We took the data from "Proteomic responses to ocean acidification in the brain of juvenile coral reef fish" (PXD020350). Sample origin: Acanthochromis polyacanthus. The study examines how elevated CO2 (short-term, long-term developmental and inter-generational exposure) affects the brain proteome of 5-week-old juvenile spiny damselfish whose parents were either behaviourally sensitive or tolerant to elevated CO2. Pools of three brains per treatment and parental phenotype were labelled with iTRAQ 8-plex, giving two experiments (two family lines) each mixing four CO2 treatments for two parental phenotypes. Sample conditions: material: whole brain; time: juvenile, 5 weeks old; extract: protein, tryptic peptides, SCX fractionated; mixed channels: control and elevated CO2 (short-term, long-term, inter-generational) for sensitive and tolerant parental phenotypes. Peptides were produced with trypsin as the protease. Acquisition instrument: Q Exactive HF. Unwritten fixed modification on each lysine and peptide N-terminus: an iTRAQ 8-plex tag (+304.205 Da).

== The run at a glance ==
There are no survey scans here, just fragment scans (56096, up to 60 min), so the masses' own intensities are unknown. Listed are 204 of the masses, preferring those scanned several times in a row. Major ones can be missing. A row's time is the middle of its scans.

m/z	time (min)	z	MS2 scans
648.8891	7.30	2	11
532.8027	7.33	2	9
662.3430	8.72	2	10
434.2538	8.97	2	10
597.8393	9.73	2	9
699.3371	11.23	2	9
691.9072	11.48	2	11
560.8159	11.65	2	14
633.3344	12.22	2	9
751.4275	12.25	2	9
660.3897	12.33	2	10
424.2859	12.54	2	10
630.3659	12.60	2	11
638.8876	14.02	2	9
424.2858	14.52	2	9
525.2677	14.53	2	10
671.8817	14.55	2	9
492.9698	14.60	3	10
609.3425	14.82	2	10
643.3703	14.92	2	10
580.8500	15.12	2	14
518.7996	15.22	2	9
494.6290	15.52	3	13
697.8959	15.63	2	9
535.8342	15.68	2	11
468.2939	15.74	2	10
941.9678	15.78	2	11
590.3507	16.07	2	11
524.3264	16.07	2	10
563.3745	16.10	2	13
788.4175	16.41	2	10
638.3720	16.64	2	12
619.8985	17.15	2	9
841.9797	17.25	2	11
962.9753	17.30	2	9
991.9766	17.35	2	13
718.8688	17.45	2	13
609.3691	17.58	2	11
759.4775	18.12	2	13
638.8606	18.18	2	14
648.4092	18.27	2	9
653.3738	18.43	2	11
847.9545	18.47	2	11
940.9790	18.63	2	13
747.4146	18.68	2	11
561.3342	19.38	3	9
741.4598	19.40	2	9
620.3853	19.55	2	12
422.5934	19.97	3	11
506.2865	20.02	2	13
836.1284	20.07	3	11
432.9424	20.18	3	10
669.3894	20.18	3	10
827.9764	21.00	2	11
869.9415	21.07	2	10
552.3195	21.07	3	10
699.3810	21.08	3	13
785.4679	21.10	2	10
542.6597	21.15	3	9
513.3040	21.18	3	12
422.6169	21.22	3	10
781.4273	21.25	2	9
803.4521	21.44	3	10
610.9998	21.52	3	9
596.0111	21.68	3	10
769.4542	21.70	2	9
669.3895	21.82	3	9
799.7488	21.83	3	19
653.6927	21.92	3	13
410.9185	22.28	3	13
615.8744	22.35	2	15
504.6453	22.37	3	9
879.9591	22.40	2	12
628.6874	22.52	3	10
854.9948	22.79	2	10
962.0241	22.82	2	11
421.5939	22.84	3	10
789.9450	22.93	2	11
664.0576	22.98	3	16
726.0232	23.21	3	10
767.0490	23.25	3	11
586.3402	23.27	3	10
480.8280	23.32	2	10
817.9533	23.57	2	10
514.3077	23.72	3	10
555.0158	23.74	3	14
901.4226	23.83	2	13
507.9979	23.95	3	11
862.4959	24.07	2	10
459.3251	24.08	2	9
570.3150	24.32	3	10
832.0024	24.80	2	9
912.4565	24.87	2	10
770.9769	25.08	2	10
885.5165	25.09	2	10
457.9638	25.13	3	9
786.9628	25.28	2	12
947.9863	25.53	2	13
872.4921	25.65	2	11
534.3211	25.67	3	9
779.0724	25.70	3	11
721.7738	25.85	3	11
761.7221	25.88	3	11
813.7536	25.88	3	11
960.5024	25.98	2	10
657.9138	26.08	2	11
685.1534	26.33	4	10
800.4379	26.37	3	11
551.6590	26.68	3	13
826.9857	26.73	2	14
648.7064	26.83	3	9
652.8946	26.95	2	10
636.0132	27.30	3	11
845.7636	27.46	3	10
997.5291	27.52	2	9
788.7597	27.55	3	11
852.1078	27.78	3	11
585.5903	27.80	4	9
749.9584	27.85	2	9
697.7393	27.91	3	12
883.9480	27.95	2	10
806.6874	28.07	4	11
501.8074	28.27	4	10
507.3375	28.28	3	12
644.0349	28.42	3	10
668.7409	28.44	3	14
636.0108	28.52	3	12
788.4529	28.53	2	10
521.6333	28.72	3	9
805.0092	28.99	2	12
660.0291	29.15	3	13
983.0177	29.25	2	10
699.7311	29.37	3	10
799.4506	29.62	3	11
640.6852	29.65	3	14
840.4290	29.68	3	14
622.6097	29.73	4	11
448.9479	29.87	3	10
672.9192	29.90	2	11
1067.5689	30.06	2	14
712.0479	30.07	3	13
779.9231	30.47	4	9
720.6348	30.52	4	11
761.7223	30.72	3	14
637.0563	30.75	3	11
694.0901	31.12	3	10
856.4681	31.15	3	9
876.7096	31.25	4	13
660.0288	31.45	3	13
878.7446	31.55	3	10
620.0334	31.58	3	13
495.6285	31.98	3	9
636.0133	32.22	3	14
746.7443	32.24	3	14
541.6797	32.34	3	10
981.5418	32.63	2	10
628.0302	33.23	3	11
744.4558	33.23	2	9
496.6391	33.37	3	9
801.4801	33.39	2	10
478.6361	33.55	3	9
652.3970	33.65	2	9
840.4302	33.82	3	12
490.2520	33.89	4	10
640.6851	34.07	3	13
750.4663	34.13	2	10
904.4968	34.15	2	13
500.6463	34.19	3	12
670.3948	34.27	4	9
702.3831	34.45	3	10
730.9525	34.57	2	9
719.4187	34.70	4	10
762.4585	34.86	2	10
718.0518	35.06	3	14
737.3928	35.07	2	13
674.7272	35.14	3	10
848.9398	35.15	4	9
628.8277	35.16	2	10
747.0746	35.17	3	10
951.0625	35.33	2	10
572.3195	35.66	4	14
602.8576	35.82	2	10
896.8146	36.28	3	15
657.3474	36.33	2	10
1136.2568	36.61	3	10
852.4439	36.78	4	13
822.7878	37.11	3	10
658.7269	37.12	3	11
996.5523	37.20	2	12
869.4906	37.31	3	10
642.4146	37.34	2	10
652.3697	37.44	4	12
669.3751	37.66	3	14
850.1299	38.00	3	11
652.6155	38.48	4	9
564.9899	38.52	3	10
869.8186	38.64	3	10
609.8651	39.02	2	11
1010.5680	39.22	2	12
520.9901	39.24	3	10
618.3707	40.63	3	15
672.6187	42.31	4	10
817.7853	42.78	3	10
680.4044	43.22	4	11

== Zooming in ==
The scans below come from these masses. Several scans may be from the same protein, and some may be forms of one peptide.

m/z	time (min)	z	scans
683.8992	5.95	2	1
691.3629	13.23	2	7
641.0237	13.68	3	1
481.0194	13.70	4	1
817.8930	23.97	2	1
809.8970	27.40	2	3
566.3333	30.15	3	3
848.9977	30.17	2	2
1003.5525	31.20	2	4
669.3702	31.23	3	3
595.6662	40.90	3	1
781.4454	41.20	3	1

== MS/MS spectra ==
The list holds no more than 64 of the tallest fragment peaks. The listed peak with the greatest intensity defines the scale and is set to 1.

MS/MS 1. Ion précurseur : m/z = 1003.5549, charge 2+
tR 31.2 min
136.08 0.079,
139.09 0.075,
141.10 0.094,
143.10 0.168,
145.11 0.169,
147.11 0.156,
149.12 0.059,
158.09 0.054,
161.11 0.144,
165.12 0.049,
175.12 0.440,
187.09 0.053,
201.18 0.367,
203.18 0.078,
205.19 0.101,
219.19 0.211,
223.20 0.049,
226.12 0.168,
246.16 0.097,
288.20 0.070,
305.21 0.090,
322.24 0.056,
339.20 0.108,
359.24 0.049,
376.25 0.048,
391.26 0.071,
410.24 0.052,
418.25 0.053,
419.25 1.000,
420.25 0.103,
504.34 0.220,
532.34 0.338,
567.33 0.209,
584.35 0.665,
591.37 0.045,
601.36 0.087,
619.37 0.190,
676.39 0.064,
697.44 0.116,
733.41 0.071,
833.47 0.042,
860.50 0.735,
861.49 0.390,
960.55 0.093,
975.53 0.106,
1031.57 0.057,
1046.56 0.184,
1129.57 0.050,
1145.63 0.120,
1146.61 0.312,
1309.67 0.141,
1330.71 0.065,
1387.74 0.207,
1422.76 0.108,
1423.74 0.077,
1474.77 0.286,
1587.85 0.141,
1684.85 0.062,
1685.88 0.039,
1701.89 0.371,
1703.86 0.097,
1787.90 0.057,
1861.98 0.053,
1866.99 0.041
Best hit: NLSGGQVADYIPQLAR
Conf.: 99%
Runners-up: none
Protein: glutaminase (A0A3Q1G3G0)
Annotated peaks: Imm-Y 136.08 | y1-NH3 158.09 | y1 175.12 | int PQ 226.12 | y2 246.16 | cleaved tag 305.21 | int IPQ 339.20 | y3 359.24 | a1 391.26 | int PQLA 410.24 | b1 419.25 | a2 504.34 | b2 532.34 | y5-NH3 567.33 | y5 584.35 | a3 591.37 | b3-H2O 601.36 | b3 619.37 | b4 676.39 | y6 697.44 | b5 733.41 | y7 860.50 | b6 861.49 | b7 960.55 | y8 975.53 | b8 1031.57 | y9 1046.56 | b9-NH3 1129.57 | y10 1145.63 | b9 1146.61 | b10 1309.67 | y12 1330.71 | y13 1387.74 | b11 1422.76 | y14 1474.77 | y15 1587.85

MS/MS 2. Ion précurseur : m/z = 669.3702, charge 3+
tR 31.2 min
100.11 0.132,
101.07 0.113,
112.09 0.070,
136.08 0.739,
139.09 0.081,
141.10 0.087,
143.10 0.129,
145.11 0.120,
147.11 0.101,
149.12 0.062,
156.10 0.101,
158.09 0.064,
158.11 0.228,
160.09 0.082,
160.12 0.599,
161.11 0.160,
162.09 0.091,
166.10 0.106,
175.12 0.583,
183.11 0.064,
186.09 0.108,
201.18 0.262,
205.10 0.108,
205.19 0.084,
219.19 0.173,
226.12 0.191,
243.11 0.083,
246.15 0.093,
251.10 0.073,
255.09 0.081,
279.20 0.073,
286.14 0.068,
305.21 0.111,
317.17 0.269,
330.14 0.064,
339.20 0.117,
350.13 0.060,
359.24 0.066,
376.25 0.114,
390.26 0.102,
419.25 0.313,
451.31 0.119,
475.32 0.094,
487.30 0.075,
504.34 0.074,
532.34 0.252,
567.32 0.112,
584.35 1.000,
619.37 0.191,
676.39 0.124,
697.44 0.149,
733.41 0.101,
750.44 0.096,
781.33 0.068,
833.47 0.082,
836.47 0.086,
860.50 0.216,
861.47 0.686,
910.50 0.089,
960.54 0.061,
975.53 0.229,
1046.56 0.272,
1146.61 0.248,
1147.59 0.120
The same neutral mass as scan 1, in a different charge state and at about the same time. Recurring here: that scan's y1, y2, y3, y5, y6, y7, y8 and y9.
Best hit: NLSGGQVADYIPQLAR
Conf.: 99%
Runners-up: none
Protein: glutaminase (A0A3Q1G3G0)
Annotated peaks: Imm-Q 101.07 | Imm-R-NH3 112.09 | Imm-Y 136.08 | y1-NH3 158.09 | y1 175.12 | int GQ 186.09 | int PQ 226.12 | int GGQ 243.11 | y2 246.15 | int SGGQ 330.14 | int IPQ 339.20 | int ADY 350.13 | y3 359.24 | b1 419.25 | y4 487.30 | a2 504.34 | b2 532.34 | y5-NH3 567.32 | y5 584.35 | b3 619.37 | b4 676.39 | y6 697.44 | b5 733.41 | a6 833.47 | y7 860.50 | b6 861.47 | b7 960.54 | y8 975.53 | y9 1046.56 | b9 1146.61

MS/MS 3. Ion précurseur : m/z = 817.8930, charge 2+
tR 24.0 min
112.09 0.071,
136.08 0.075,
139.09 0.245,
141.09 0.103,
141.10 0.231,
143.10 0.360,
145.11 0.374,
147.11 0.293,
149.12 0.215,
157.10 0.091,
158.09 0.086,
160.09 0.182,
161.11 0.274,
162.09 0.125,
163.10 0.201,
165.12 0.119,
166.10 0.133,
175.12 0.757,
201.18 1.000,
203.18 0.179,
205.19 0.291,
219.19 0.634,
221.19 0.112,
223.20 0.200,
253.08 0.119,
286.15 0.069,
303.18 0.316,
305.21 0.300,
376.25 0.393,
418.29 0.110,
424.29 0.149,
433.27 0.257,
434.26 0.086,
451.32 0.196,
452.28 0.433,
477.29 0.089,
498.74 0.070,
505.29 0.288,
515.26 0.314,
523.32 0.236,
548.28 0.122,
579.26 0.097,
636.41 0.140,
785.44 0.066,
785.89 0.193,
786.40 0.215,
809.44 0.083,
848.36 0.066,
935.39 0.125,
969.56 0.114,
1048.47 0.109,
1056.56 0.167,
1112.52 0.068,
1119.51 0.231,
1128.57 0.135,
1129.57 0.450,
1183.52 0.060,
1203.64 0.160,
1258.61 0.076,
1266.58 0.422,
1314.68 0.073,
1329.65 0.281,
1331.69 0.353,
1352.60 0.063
Best hit: FALSSMDM[Oxidation]EQR
Conf.: 95%
Runners-up: none
Protein: glutaminase (A0A3Q1G3G0)
Annotated peaks: Imm-R-NH3 112.09 | y1-NH3 158.09 | y1 175.12 | y2-NH3 286.15 | y2 303.18 | cleaved tag 305.21 | a1 424.29 | b1 452.28 | y4-CH4SO 515.26 | b2 523.32 | y4 579.26 | b3 636.41 | prec-CH4SO²⁺ 785.89 | prec-CH4SO²⁺ iso1 786.40 | y8-CH4SO 935.39 | y9-CH4SO 1048.47 | y10-CH4SO 1119.51 | y10 1183.52

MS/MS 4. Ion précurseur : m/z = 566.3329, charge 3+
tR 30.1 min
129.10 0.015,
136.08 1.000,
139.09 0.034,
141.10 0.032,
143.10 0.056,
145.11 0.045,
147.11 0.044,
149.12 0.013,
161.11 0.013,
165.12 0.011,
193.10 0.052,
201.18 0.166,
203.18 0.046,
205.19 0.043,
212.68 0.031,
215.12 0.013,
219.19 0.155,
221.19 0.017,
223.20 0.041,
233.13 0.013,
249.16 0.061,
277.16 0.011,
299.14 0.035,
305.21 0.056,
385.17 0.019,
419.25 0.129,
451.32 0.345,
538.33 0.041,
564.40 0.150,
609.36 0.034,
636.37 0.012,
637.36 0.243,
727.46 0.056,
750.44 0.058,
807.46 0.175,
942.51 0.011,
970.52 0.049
Best hit: NFAIGYYLK
Conf.: 99%
Runners-up: none
Protein: glutaminase (A0A3Q1G3G0)
Annotated peaks: Imm-Y 136.08 | cleaved tag 305.21 | b1 419.25 | y1 451.32 | a2 538.33 | y2 564.40 | a3 609.36 | b3 637.36 | y3 727.46 | b4 750.44 | b5 807.46 | b6 970.52

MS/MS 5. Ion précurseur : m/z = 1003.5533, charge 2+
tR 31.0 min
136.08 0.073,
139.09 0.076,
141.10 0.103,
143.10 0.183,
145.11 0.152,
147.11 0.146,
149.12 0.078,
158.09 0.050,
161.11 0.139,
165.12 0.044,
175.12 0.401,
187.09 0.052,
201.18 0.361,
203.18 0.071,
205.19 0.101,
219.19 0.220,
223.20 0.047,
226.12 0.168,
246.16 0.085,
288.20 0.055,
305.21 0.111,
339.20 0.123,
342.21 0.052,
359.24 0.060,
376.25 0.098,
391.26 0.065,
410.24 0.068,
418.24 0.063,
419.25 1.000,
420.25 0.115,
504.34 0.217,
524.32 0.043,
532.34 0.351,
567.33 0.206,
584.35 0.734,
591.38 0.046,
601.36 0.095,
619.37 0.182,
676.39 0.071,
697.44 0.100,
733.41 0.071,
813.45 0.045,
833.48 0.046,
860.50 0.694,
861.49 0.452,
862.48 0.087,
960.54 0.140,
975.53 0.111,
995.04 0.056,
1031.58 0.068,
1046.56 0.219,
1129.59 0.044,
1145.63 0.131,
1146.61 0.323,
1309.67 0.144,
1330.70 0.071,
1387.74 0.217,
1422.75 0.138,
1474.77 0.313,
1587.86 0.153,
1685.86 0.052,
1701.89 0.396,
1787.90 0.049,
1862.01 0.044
Same precursor as scan 1 and at about the same time. Recurring here: scan 1's y7, y8, y9, y10, y12, y13, y14 and y15.
Best hit: NLSGGQVADYIPQLAR
Conf.: 99%
Runners-up: none
Protein: glutaminase (A0A3Q1G3G0)
Annotated peaks: Imm-Y 136.08 | y1-NH3 158.09 | y1 175.12 | int PQ 226.12 | y2 246.16 | cleaved tag 305.21 | int IPQ 339.20 | y3-NH3 342.21 | y3 359.24 | a1 391.26 | int PQLA 410.24 | b1 419.25 | a2 504.34 | b2 532.34 | y5-NH3 567.33 | y5 584.35 | a3 591.38 | b3-H2O 601.36 | b3 619.37 | b4 676.39 | y6 697.44 | b5 733.41 | y7 860.50 | b7 960.54 | y8 975.53 | prec-NH3²⁺ 995.04 | b8 1031.58 | y9 1046.56 | b9-NH3 1129.59 | y10 1145.63 | b9 1146.61 | b10 1309.67 | y12 1330.70 | y13 1387.74 | b11 1422.75 | y14 1474.77 | y15 1587.86

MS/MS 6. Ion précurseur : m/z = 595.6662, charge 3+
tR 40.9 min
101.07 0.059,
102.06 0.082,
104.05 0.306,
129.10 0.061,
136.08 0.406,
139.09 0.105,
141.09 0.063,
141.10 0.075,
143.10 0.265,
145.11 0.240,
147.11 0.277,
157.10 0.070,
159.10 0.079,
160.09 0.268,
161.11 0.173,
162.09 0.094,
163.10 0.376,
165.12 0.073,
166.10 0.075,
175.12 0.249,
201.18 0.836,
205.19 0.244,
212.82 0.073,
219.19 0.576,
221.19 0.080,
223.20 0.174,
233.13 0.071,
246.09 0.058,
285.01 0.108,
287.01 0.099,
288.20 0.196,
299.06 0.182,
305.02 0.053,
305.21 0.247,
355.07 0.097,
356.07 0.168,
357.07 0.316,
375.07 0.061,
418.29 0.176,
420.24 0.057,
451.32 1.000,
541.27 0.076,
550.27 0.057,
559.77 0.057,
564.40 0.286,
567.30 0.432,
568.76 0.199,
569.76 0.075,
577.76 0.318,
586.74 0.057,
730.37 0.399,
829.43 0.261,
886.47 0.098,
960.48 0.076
Best hit: FDYVMNFLK
Conf.: 99%
Runners-up: none
Protein: glutaminase (A0A3Q1G3G0)
Annotated peaks: Imm-M 104.05 | Imm-Y 136.08 | cleaved tag 305.21 | y1 451.32 | y2 564.40 | b2 567.30 | b3 730.37 | b4 829.43 | b5 960.48

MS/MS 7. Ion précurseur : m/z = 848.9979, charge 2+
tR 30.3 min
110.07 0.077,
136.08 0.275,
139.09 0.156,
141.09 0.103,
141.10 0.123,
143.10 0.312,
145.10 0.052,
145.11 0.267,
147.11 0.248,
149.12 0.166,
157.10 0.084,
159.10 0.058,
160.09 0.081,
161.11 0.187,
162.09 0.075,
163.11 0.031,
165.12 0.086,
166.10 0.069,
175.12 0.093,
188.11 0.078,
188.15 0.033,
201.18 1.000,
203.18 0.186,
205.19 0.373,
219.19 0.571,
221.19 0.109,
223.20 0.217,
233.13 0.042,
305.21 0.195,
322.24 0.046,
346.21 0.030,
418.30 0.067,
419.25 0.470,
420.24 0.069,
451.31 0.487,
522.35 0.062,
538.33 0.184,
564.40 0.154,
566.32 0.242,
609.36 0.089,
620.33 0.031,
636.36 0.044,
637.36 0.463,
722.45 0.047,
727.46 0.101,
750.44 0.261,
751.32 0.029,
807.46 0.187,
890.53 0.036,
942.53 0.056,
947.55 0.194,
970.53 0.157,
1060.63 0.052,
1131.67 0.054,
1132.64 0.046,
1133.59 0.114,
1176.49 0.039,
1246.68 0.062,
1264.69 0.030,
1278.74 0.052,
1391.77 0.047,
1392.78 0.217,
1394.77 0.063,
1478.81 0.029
Same neutral mass as scan 4, in a different charge state and at about the same time. Shared peaks include scan 4's b1, b3, b4, b5, b6, y1, y2 and y3.
Best hit: NFAIGYYLK
Conf.: 99%
Runners-up: none
Protein: glutaminase (A0A3Q1G3G0)
Annotated peaks: Imm-Y 136.08 | cleaved tag 305.21 | b1 419.25 | y1 451.31 | a2 538.33 | y2 564.40 | b2 566.32 | a3 609.36 | b3-NH3 620.33 | b3 637.36 | a4 722.45 | y3 727.46 | b4 750.44 | b5 807.46 | y4 890.53 | a6 942.53 | y5 947.55 | b6 970.53 | y6 1060.63 | y7 1131.67 | b7 1133.59 | b8 1246.68 | y8 1278.74

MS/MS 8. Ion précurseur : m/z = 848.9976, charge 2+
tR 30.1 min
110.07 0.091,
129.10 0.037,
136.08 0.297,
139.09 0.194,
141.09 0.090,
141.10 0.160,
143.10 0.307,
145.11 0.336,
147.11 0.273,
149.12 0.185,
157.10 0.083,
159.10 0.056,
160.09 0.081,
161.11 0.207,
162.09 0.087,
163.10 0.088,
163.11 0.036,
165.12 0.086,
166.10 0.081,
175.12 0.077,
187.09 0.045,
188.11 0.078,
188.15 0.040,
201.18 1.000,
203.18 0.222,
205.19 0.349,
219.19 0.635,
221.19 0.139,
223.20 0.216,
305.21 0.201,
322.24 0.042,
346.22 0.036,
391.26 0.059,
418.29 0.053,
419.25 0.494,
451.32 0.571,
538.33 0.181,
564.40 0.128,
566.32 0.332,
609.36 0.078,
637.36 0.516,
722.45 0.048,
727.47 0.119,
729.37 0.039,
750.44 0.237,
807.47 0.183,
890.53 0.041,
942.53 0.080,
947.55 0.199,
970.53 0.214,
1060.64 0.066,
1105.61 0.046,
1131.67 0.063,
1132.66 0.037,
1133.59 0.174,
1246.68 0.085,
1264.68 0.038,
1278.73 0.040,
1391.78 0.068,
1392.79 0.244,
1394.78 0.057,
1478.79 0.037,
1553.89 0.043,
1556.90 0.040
The same precursor as scan 7 and at about the same time. Recurring here: scan 7's y1, y2, y3, y4, y5, y6, y7 and y8.
Best hit: NFAIGYYLK
Conf.: 99%
Runners-up: none
Protein: glutaminase (A0A3Q1G3G0)
Annotated peaks: Imm-Y 136.08 | cleaved tag 305.21 | a1 391.26 | b1 419.25 | y1 451.32 | a2 538.33 | y2 564.40 | b2 566.32 | a3 609.36 | b3 637.36 | a4 722.45 | y3 727.47 | b4 750.44 | b5 807.47 | y4 890.53 | a6 942.53 | y5 947.55 | b6 970.53 | y6 1060.64 | y7 1131.67 | b7 1133.59 | b8 1246.68 | y8 1278.73

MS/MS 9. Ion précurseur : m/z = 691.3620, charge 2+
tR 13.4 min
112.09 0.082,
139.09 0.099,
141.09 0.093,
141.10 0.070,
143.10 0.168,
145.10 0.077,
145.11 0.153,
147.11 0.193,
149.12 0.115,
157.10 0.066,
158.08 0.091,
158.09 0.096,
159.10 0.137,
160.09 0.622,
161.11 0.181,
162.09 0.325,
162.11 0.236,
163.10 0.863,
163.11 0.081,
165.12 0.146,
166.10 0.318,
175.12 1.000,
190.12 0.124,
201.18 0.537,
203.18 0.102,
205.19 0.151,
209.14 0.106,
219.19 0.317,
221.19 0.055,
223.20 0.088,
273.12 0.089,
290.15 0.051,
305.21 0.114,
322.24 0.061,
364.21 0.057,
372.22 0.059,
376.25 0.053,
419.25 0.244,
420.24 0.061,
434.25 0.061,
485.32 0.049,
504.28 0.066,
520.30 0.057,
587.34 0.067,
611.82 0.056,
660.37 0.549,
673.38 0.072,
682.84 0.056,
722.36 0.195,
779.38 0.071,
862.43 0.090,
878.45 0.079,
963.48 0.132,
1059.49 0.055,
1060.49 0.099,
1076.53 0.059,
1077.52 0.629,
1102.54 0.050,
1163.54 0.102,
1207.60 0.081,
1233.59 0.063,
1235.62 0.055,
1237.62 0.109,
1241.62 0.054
Best hit: NTSDGVTLDR
Conf.: 99%
Runners-up: none
Protein: glutaminase (A0A3Q1G3G0)
Annotated peaks: Imm-R-NH3 112.09 | y1-NH3 158.09 | y1 175.12 | y2-NH3 273.12 | y2 290.15 | cleaved tag 305.21 | b1 419.25 | y4 504.28 | b2 520.30 | y6 660.37 | prec-NH3²⁺ 682.84 | b4 722.36 | b5 779.38 | y8 862.43 | b6 878.45 | y9 963.48 | b9 1207.60

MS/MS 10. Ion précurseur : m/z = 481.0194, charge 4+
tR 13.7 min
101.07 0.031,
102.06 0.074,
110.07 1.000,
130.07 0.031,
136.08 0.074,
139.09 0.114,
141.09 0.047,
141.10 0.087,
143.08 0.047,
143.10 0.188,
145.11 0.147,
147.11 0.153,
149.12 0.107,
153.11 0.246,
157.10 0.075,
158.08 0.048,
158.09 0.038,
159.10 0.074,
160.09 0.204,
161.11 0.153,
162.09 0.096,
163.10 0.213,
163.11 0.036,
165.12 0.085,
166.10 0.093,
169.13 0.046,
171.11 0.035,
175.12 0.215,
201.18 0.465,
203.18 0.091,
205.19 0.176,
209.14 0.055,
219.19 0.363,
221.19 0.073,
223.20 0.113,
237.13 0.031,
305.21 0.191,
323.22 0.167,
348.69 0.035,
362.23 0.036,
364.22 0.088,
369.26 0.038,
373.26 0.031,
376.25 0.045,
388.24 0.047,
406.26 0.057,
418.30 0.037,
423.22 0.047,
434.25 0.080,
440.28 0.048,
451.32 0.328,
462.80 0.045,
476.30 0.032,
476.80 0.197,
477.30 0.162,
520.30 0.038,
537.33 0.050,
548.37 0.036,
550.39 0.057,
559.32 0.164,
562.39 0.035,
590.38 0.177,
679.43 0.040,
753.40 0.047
Best hit: TALHVAAAEGHGEVVR
Conf.: 99%
Runners-up: none
Protein: a variant or close relative of glutaminase (A0A3Q1G3G0)
Annotated peaks: Imm-E 102.06 | Imm-H 110.07 | y1-NH3 158.09 | y1 175.12 | cleaved tag 305.21 | y6²⁺ 348.69 | b4²⁺ 364.22 | y3 373.26 | b1 406.26 | b6-H2O²⁺ 440.28 | b2 477.30 | y5 559.32 | a3 562.39 | b3 590.38 | y7 753.40

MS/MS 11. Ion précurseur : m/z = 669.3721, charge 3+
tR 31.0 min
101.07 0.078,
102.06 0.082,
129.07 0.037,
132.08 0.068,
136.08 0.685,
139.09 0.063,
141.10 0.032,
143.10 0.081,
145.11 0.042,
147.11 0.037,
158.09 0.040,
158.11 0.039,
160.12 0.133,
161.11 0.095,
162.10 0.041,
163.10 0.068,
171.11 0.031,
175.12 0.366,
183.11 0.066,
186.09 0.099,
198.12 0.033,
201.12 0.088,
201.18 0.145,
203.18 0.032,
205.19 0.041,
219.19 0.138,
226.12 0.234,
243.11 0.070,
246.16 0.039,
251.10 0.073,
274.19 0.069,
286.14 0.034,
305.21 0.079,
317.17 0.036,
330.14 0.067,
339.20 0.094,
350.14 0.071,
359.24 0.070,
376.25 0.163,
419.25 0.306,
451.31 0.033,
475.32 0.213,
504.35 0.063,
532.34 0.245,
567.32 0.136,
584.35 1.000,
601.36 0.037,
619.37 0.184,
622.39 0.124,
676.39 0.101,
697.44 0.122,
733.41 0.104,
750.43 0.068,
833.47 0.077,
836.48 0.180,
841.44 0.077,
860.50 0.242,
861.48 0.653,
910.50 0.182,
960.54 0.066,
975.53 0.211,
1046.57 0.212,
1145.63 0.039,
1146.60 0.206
Same neutral mass as scan 1, at another charge and at about the same time. Recurring here: that scan's y2, y3, y5, y6, y7, y8, y9 and y10.
Best hit: NLSGGQVADYIPQLAR
Conf.: 99%
Runners-up: none
Protein: glutaminase (A0A3Q1G3G0)
Annotated peaks: Imm-Q 101.07 | Imm-Y 136.08 | y1-NH3 158.09 | int VA 171.11 | y1 175.12 | int LS-H2O 183.11 | int GQ 186.09 | int PQ-CO 198.12 | int LS 201.12 | int PQ 226.12 | int GGQ 243.11 | y2 246.16 | int VAD 286.14 | cleaved tag 305.21 | int SGGQ 330.14 | int IPQ 339.20 | int ADY 350.14 | y3 359.24 | b1 419.25 | a2 504.35 | b2 532.34 | y5-NH3 567.32 | y5 584.35 | b3-H2O 601.36 | b3 619.37 | b4 676.39 | y6 697.44 | b5 733.41 | a6 833.47 | y7 860.50 | b6 861.48 | b7 960.54 | y8 975.53 | y9 1046.57 | y10 1145.63 | b9 1146.60

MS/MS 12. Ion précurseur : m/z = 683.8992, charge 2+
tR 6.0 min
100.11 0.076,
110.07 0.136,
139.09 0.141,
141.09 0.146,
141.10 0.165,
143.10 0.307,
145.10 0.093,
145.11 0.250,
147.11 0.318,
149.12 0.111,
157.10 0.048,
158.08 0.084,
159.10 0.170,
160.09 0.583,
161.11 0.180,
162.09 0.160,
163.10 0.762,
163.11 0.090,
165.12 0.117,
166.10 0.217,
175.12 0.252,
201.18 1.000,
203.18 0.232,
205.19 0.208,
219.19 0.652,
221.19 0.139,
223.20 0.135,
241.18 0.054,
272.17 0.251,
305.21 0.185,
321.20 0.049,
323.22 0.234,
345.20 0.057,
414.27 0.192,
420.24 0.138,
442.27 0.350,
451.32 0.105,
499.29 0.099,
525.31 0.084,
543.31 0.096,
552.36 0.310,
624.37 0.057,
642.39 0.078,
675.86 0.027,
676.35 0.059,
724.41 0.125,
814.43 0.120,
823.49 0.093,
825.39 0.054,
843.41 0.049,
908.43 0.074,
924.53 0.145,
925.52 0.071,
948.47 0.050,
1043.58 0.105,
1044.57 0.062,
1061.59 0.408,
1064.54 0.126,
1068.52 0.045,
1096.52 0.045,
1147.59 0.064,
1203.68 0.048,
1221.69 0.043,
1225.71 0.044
Best hit: HTVGDTK isolated at M+1
Conf.: 98%
Runners-up: none
Protein: glutaminase (A0A3Q1G3G0)
Annotated peaks: Imm-H 110.07 | cleaved tag 305.21 | a1 414.27 | b1 442.27 | y1 451.32 | b2-H2O 525.31 | b2 543.31 | y2 552.36 | b3-H2O 624.37 | b3 642.39 | y4 724.41 | b5 814.43 | y5 823.49 | y6 924.53

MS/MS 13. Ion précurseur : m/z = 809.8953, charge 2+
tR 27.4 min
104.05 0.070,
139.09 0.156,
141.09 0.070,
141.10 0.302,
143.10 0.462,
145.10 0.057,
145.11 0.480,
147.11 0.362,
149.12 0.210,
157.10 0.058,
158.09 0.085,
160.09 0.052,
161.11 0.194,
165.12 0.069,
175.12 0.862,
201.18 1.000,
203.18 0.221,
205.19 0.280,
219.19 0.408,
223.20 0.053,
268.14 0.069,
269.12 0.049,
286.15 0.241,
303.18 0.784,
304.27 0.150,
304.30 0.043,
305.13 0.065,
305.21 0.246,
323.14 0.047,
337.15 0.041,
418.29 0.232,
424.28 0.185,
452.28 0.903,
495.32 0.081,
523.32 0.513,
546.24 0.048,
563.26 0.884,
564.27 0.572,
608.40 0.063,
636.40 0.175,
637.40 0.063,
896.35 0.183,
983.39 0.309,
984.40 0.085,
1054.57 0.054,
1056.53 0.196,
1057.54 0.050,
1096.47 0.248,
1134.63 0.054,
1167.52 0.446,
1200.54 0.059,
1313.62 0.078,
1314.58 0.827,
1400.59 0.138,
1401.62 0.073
Compared with scan 3, this peptide measures about 16.00 Da lighter. Recurring here: that scan's b1, b2, b3, y1 and y2. Moved by the same mass: scan 3's y4 to 563.26, y10 to 1167.52.
Best hit: FALSSMDMEQR
Conf.: 99%
Runners-up: none
Protein: glutaminase (A0A3Q1G3G0)
Annotated peaks: Imm-M 104.05 | y1-NH3 158.09 | y1 175.12 | y2-NH3 286.15 | y2 303.18 | cleaved tag 305.21 | a1 424.28 | b1 452.28 | a2 495.32 | b2 523.32 | y4-NH3 546.24 | y4 563.26 | a3 608.40 | b3 636.40 | y7 896.35 | y8 983.39 | b7 1056.53 | y9 1096.47 | y10 1167.52

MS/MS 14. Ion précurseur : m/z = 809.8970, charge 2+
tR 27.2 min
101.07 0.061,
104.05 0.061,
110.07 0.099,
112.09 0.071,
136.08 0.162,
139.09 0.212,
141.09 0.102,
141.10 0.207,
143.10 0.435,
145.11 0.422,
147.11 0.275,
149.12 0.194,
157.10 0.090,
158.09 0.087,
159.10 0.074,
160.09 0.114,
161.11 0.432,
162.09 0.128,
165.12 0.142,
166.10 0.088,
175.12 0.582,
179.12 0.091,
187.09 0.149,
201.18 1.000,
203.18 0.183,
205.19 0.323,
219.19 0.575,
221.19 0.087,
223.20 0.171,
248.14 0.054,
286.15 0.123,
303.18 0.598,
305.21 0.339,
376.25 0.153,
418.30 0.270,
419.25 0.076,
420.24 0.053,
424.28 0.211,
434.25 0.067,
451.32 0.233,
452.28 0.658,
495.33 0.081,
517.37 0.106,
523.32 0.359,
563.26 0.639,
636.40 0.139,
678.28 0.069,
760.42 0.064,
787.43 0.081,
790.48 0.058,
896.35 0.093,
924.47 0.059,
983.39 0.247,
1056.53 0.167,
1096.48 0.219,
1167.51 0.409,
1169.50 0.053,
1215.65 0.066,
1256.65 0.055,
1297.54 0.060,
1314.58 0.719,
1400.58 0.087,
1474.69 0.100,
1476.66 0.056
The same precursor as scan 13 and at about the same time. The peaks in common include scan 13's b3, b7, y1, y2, y4, y8, y9 and y10.
Best hit: FALSSMDMEQR
Conf.: 99%
Runners-up: none
Protein: glutaminase (A0A3Q1G3G0)
Annotated peaks: Imm-Q 101.07 | Imm-M 104.05 | Imm-R-NH3 112.09 | y1-NH3 158.09 | y1 175.12 | y2-NH3 286.15 | y2 303.18 | cleaved tag 305.21 | a1 424.28 | b1 452.28 | a2 495.33 | b2 523.32 | y4 563.26 | b3 636.40 | y5 678.28 | y8 983.39 | b7 1056.53 | y9 1096.48 | y10 1167.51

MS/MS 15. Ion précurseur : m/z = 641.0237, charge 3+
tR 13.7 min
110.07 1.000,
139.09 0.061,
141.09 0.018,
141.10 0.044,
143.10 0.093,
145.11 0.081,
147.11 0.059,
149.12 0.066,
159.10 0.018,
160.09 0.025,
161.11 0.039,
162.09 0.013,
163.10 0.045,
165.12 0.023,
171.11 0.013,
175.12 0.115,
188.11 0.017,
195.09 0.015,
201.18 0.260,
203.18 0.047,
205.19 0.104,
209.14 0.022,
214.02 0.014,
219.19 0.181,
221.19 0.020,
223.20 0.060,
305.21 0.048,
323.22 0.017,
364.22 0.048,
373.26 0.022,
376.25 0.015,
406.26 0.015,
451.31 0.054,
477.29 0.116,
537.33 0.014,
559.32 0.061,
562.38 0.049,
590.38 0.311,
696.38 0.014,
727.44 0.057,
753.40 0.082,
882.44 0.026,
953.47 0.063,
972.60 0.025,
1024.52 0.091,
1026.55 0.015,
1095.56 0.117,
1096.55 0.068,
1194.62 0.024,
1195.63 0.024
The same neutral mass as scan 10, in a different charge state and at about the same time. Recurring here: that scan's b1, b2, b3, b4²⁺, y1, y3, y5 and y7.
Best hit: TALHVAAAEGHGEVVR
Conf.: 99%
Runners-up: none
Protein: a variant or close relative of glutaminase (A0A3Q1G3G0)
Annotated peaks: Imm-H 110.07 | int VA 171.11 | y1 175.12 | int GH 195.09 | cleaved tag 305.21 | b4²⁺ 364.22 | y3 373.26 | b1 406.26 | b2 477.29 | y5 559.32 | a3 562.38 | b3 590.38 | y6 696.38 | b4 727.44 | y7 753.40 | y8 882.44 | y9 953.47 | y10 1024.52 | y11 1095.56 | y12 1194.62 | y12 iso1 1195.63

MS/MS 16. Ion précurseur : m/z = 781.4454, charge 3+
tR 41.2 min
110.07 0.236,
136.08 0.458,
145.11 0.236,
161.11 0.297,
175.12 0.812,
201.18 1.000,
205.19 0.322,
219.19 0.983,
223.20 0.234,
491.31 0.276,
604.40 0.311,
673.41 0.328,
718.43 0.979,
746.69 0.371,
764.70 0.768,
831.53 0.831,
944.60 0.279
Best hit: SVINLLFAAYTGDASALRR
Conf.: 90%
Runners-up: none
Protein: glutaminase (A0A3Q1G3G0)
Annotated peaks: Imm-Y 136.08 | y1 175.12 | b2 491.31 | b3 604.40 | y6 673.41 | b4 718.43 | b5 831.53

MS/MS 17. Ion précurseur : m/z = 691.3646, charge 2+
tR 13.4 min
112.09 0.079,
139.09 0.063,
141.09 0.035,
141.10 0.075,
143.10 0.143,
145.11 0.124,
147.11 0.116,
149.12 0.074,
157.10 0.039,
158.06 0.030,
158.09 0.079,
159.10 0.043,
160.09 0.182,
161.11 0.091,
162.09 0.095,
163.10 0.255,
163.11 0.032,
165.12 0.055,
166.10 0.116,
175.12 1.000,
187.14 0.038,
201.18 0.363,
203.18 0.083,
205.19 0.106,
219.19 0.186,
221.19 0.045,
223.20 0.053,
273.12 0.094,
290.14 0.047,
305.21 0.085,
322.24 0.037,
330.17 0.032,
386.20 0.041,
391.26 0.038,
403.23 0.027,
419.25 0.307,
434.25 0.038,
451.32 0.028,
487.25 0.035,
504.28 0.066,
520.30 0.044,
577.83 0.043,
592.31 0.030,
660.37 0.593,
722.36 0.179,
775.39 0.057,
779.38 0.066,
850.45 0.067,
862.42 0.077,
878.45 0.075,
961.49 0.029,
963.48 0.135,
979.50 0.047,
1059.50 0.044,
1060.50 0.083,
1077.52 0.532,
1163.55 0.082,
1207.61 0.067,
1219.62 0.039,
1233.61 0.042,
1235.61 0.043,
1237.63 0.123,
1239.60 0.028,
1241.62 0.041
Same precursor as scan 9 and at about the same time. The peaks in common include scan 9's b6, b9, y1, y2, y4, y6, y8 and y9.
Best hit: NTSDGVTLDR
Conf.: 99%
Runners-up: none
Protein: glutaminase (A0A3Q1G3G0)
Annotated peaks: Imm-R-NH3 112.09 | int GV 157.10 | y1-NH3 158.09 | y1 175.12 | y2-NH3 273.12 | y2 290.14 | cleaved tag 305.21 | int TLD 330.17 | y3-NH3 386.20 | a1 391.26 | y3 403.23 | b1 419.25 | y4-NH3 487.25 | y4 504.28 | b2 520.30 | y6 660.37 | b4 722.36 | y7 775.39 | b5 779.38 | a6 850.45 | y8 862.42 | b6 878.45 | b7-H2O 961.49 | y9 963.48 | b7 979.50 | b9 1207.61

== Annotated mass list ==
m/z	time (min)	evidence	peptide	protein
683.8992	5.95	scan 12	HTVGDTK isolated at M+1	glutaminase (A0A3Q1G3G0)
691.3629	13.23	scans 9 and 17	NTSDGVTLDR	glutaminase (A0A3Q1G3G0)
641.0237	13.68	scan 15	TALHVAAAEGHGEVVR	a variant or close relative of glutaminase (A0A3Q1G3G0)
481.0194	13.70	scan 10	TALHVAAAEGHGEVVR	a variant or close relative of glutaminase (A0A3Q1G3G0)
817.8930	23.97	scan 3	FALSSMDM[Oxidation]EQR	glutaminase (A0A3Q1G3G0)
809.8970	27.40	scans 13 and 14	FALSSMDMEQR	glutaminase (A0A3Q1G3G0)
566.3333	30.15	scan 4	NFAIGYYLK	glutaminase (A0A3Q1G3G0)
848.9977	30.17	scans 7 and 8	NFAIGYYLK	glutaminase (A0A3Q1G3G0)
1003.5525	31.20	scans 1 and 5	NLSGGQVADYIPQLAR	glutaminase (A0A3Q1G3G0)
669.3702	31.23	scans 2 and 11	NLSGGQVADYIPQLAR	glutaminase (A0A3Q1G3G0)
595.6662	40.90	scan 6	FDYVMNFLK	glutaminase (A0A3Q1G3G0)
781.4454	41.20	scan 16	SVINLLFAAYTGDASALRR	glutaminase (A0A3Q1G3G0)

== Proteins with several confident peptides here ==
- Scans 1, 2, 3, 4, 5, 6, 7, 8, 9, 10, 11, 12, 13, 14, 15, 16 and 17: 8 peptides of glutaminase (A0A3Q1G3G0) or of its close relatives.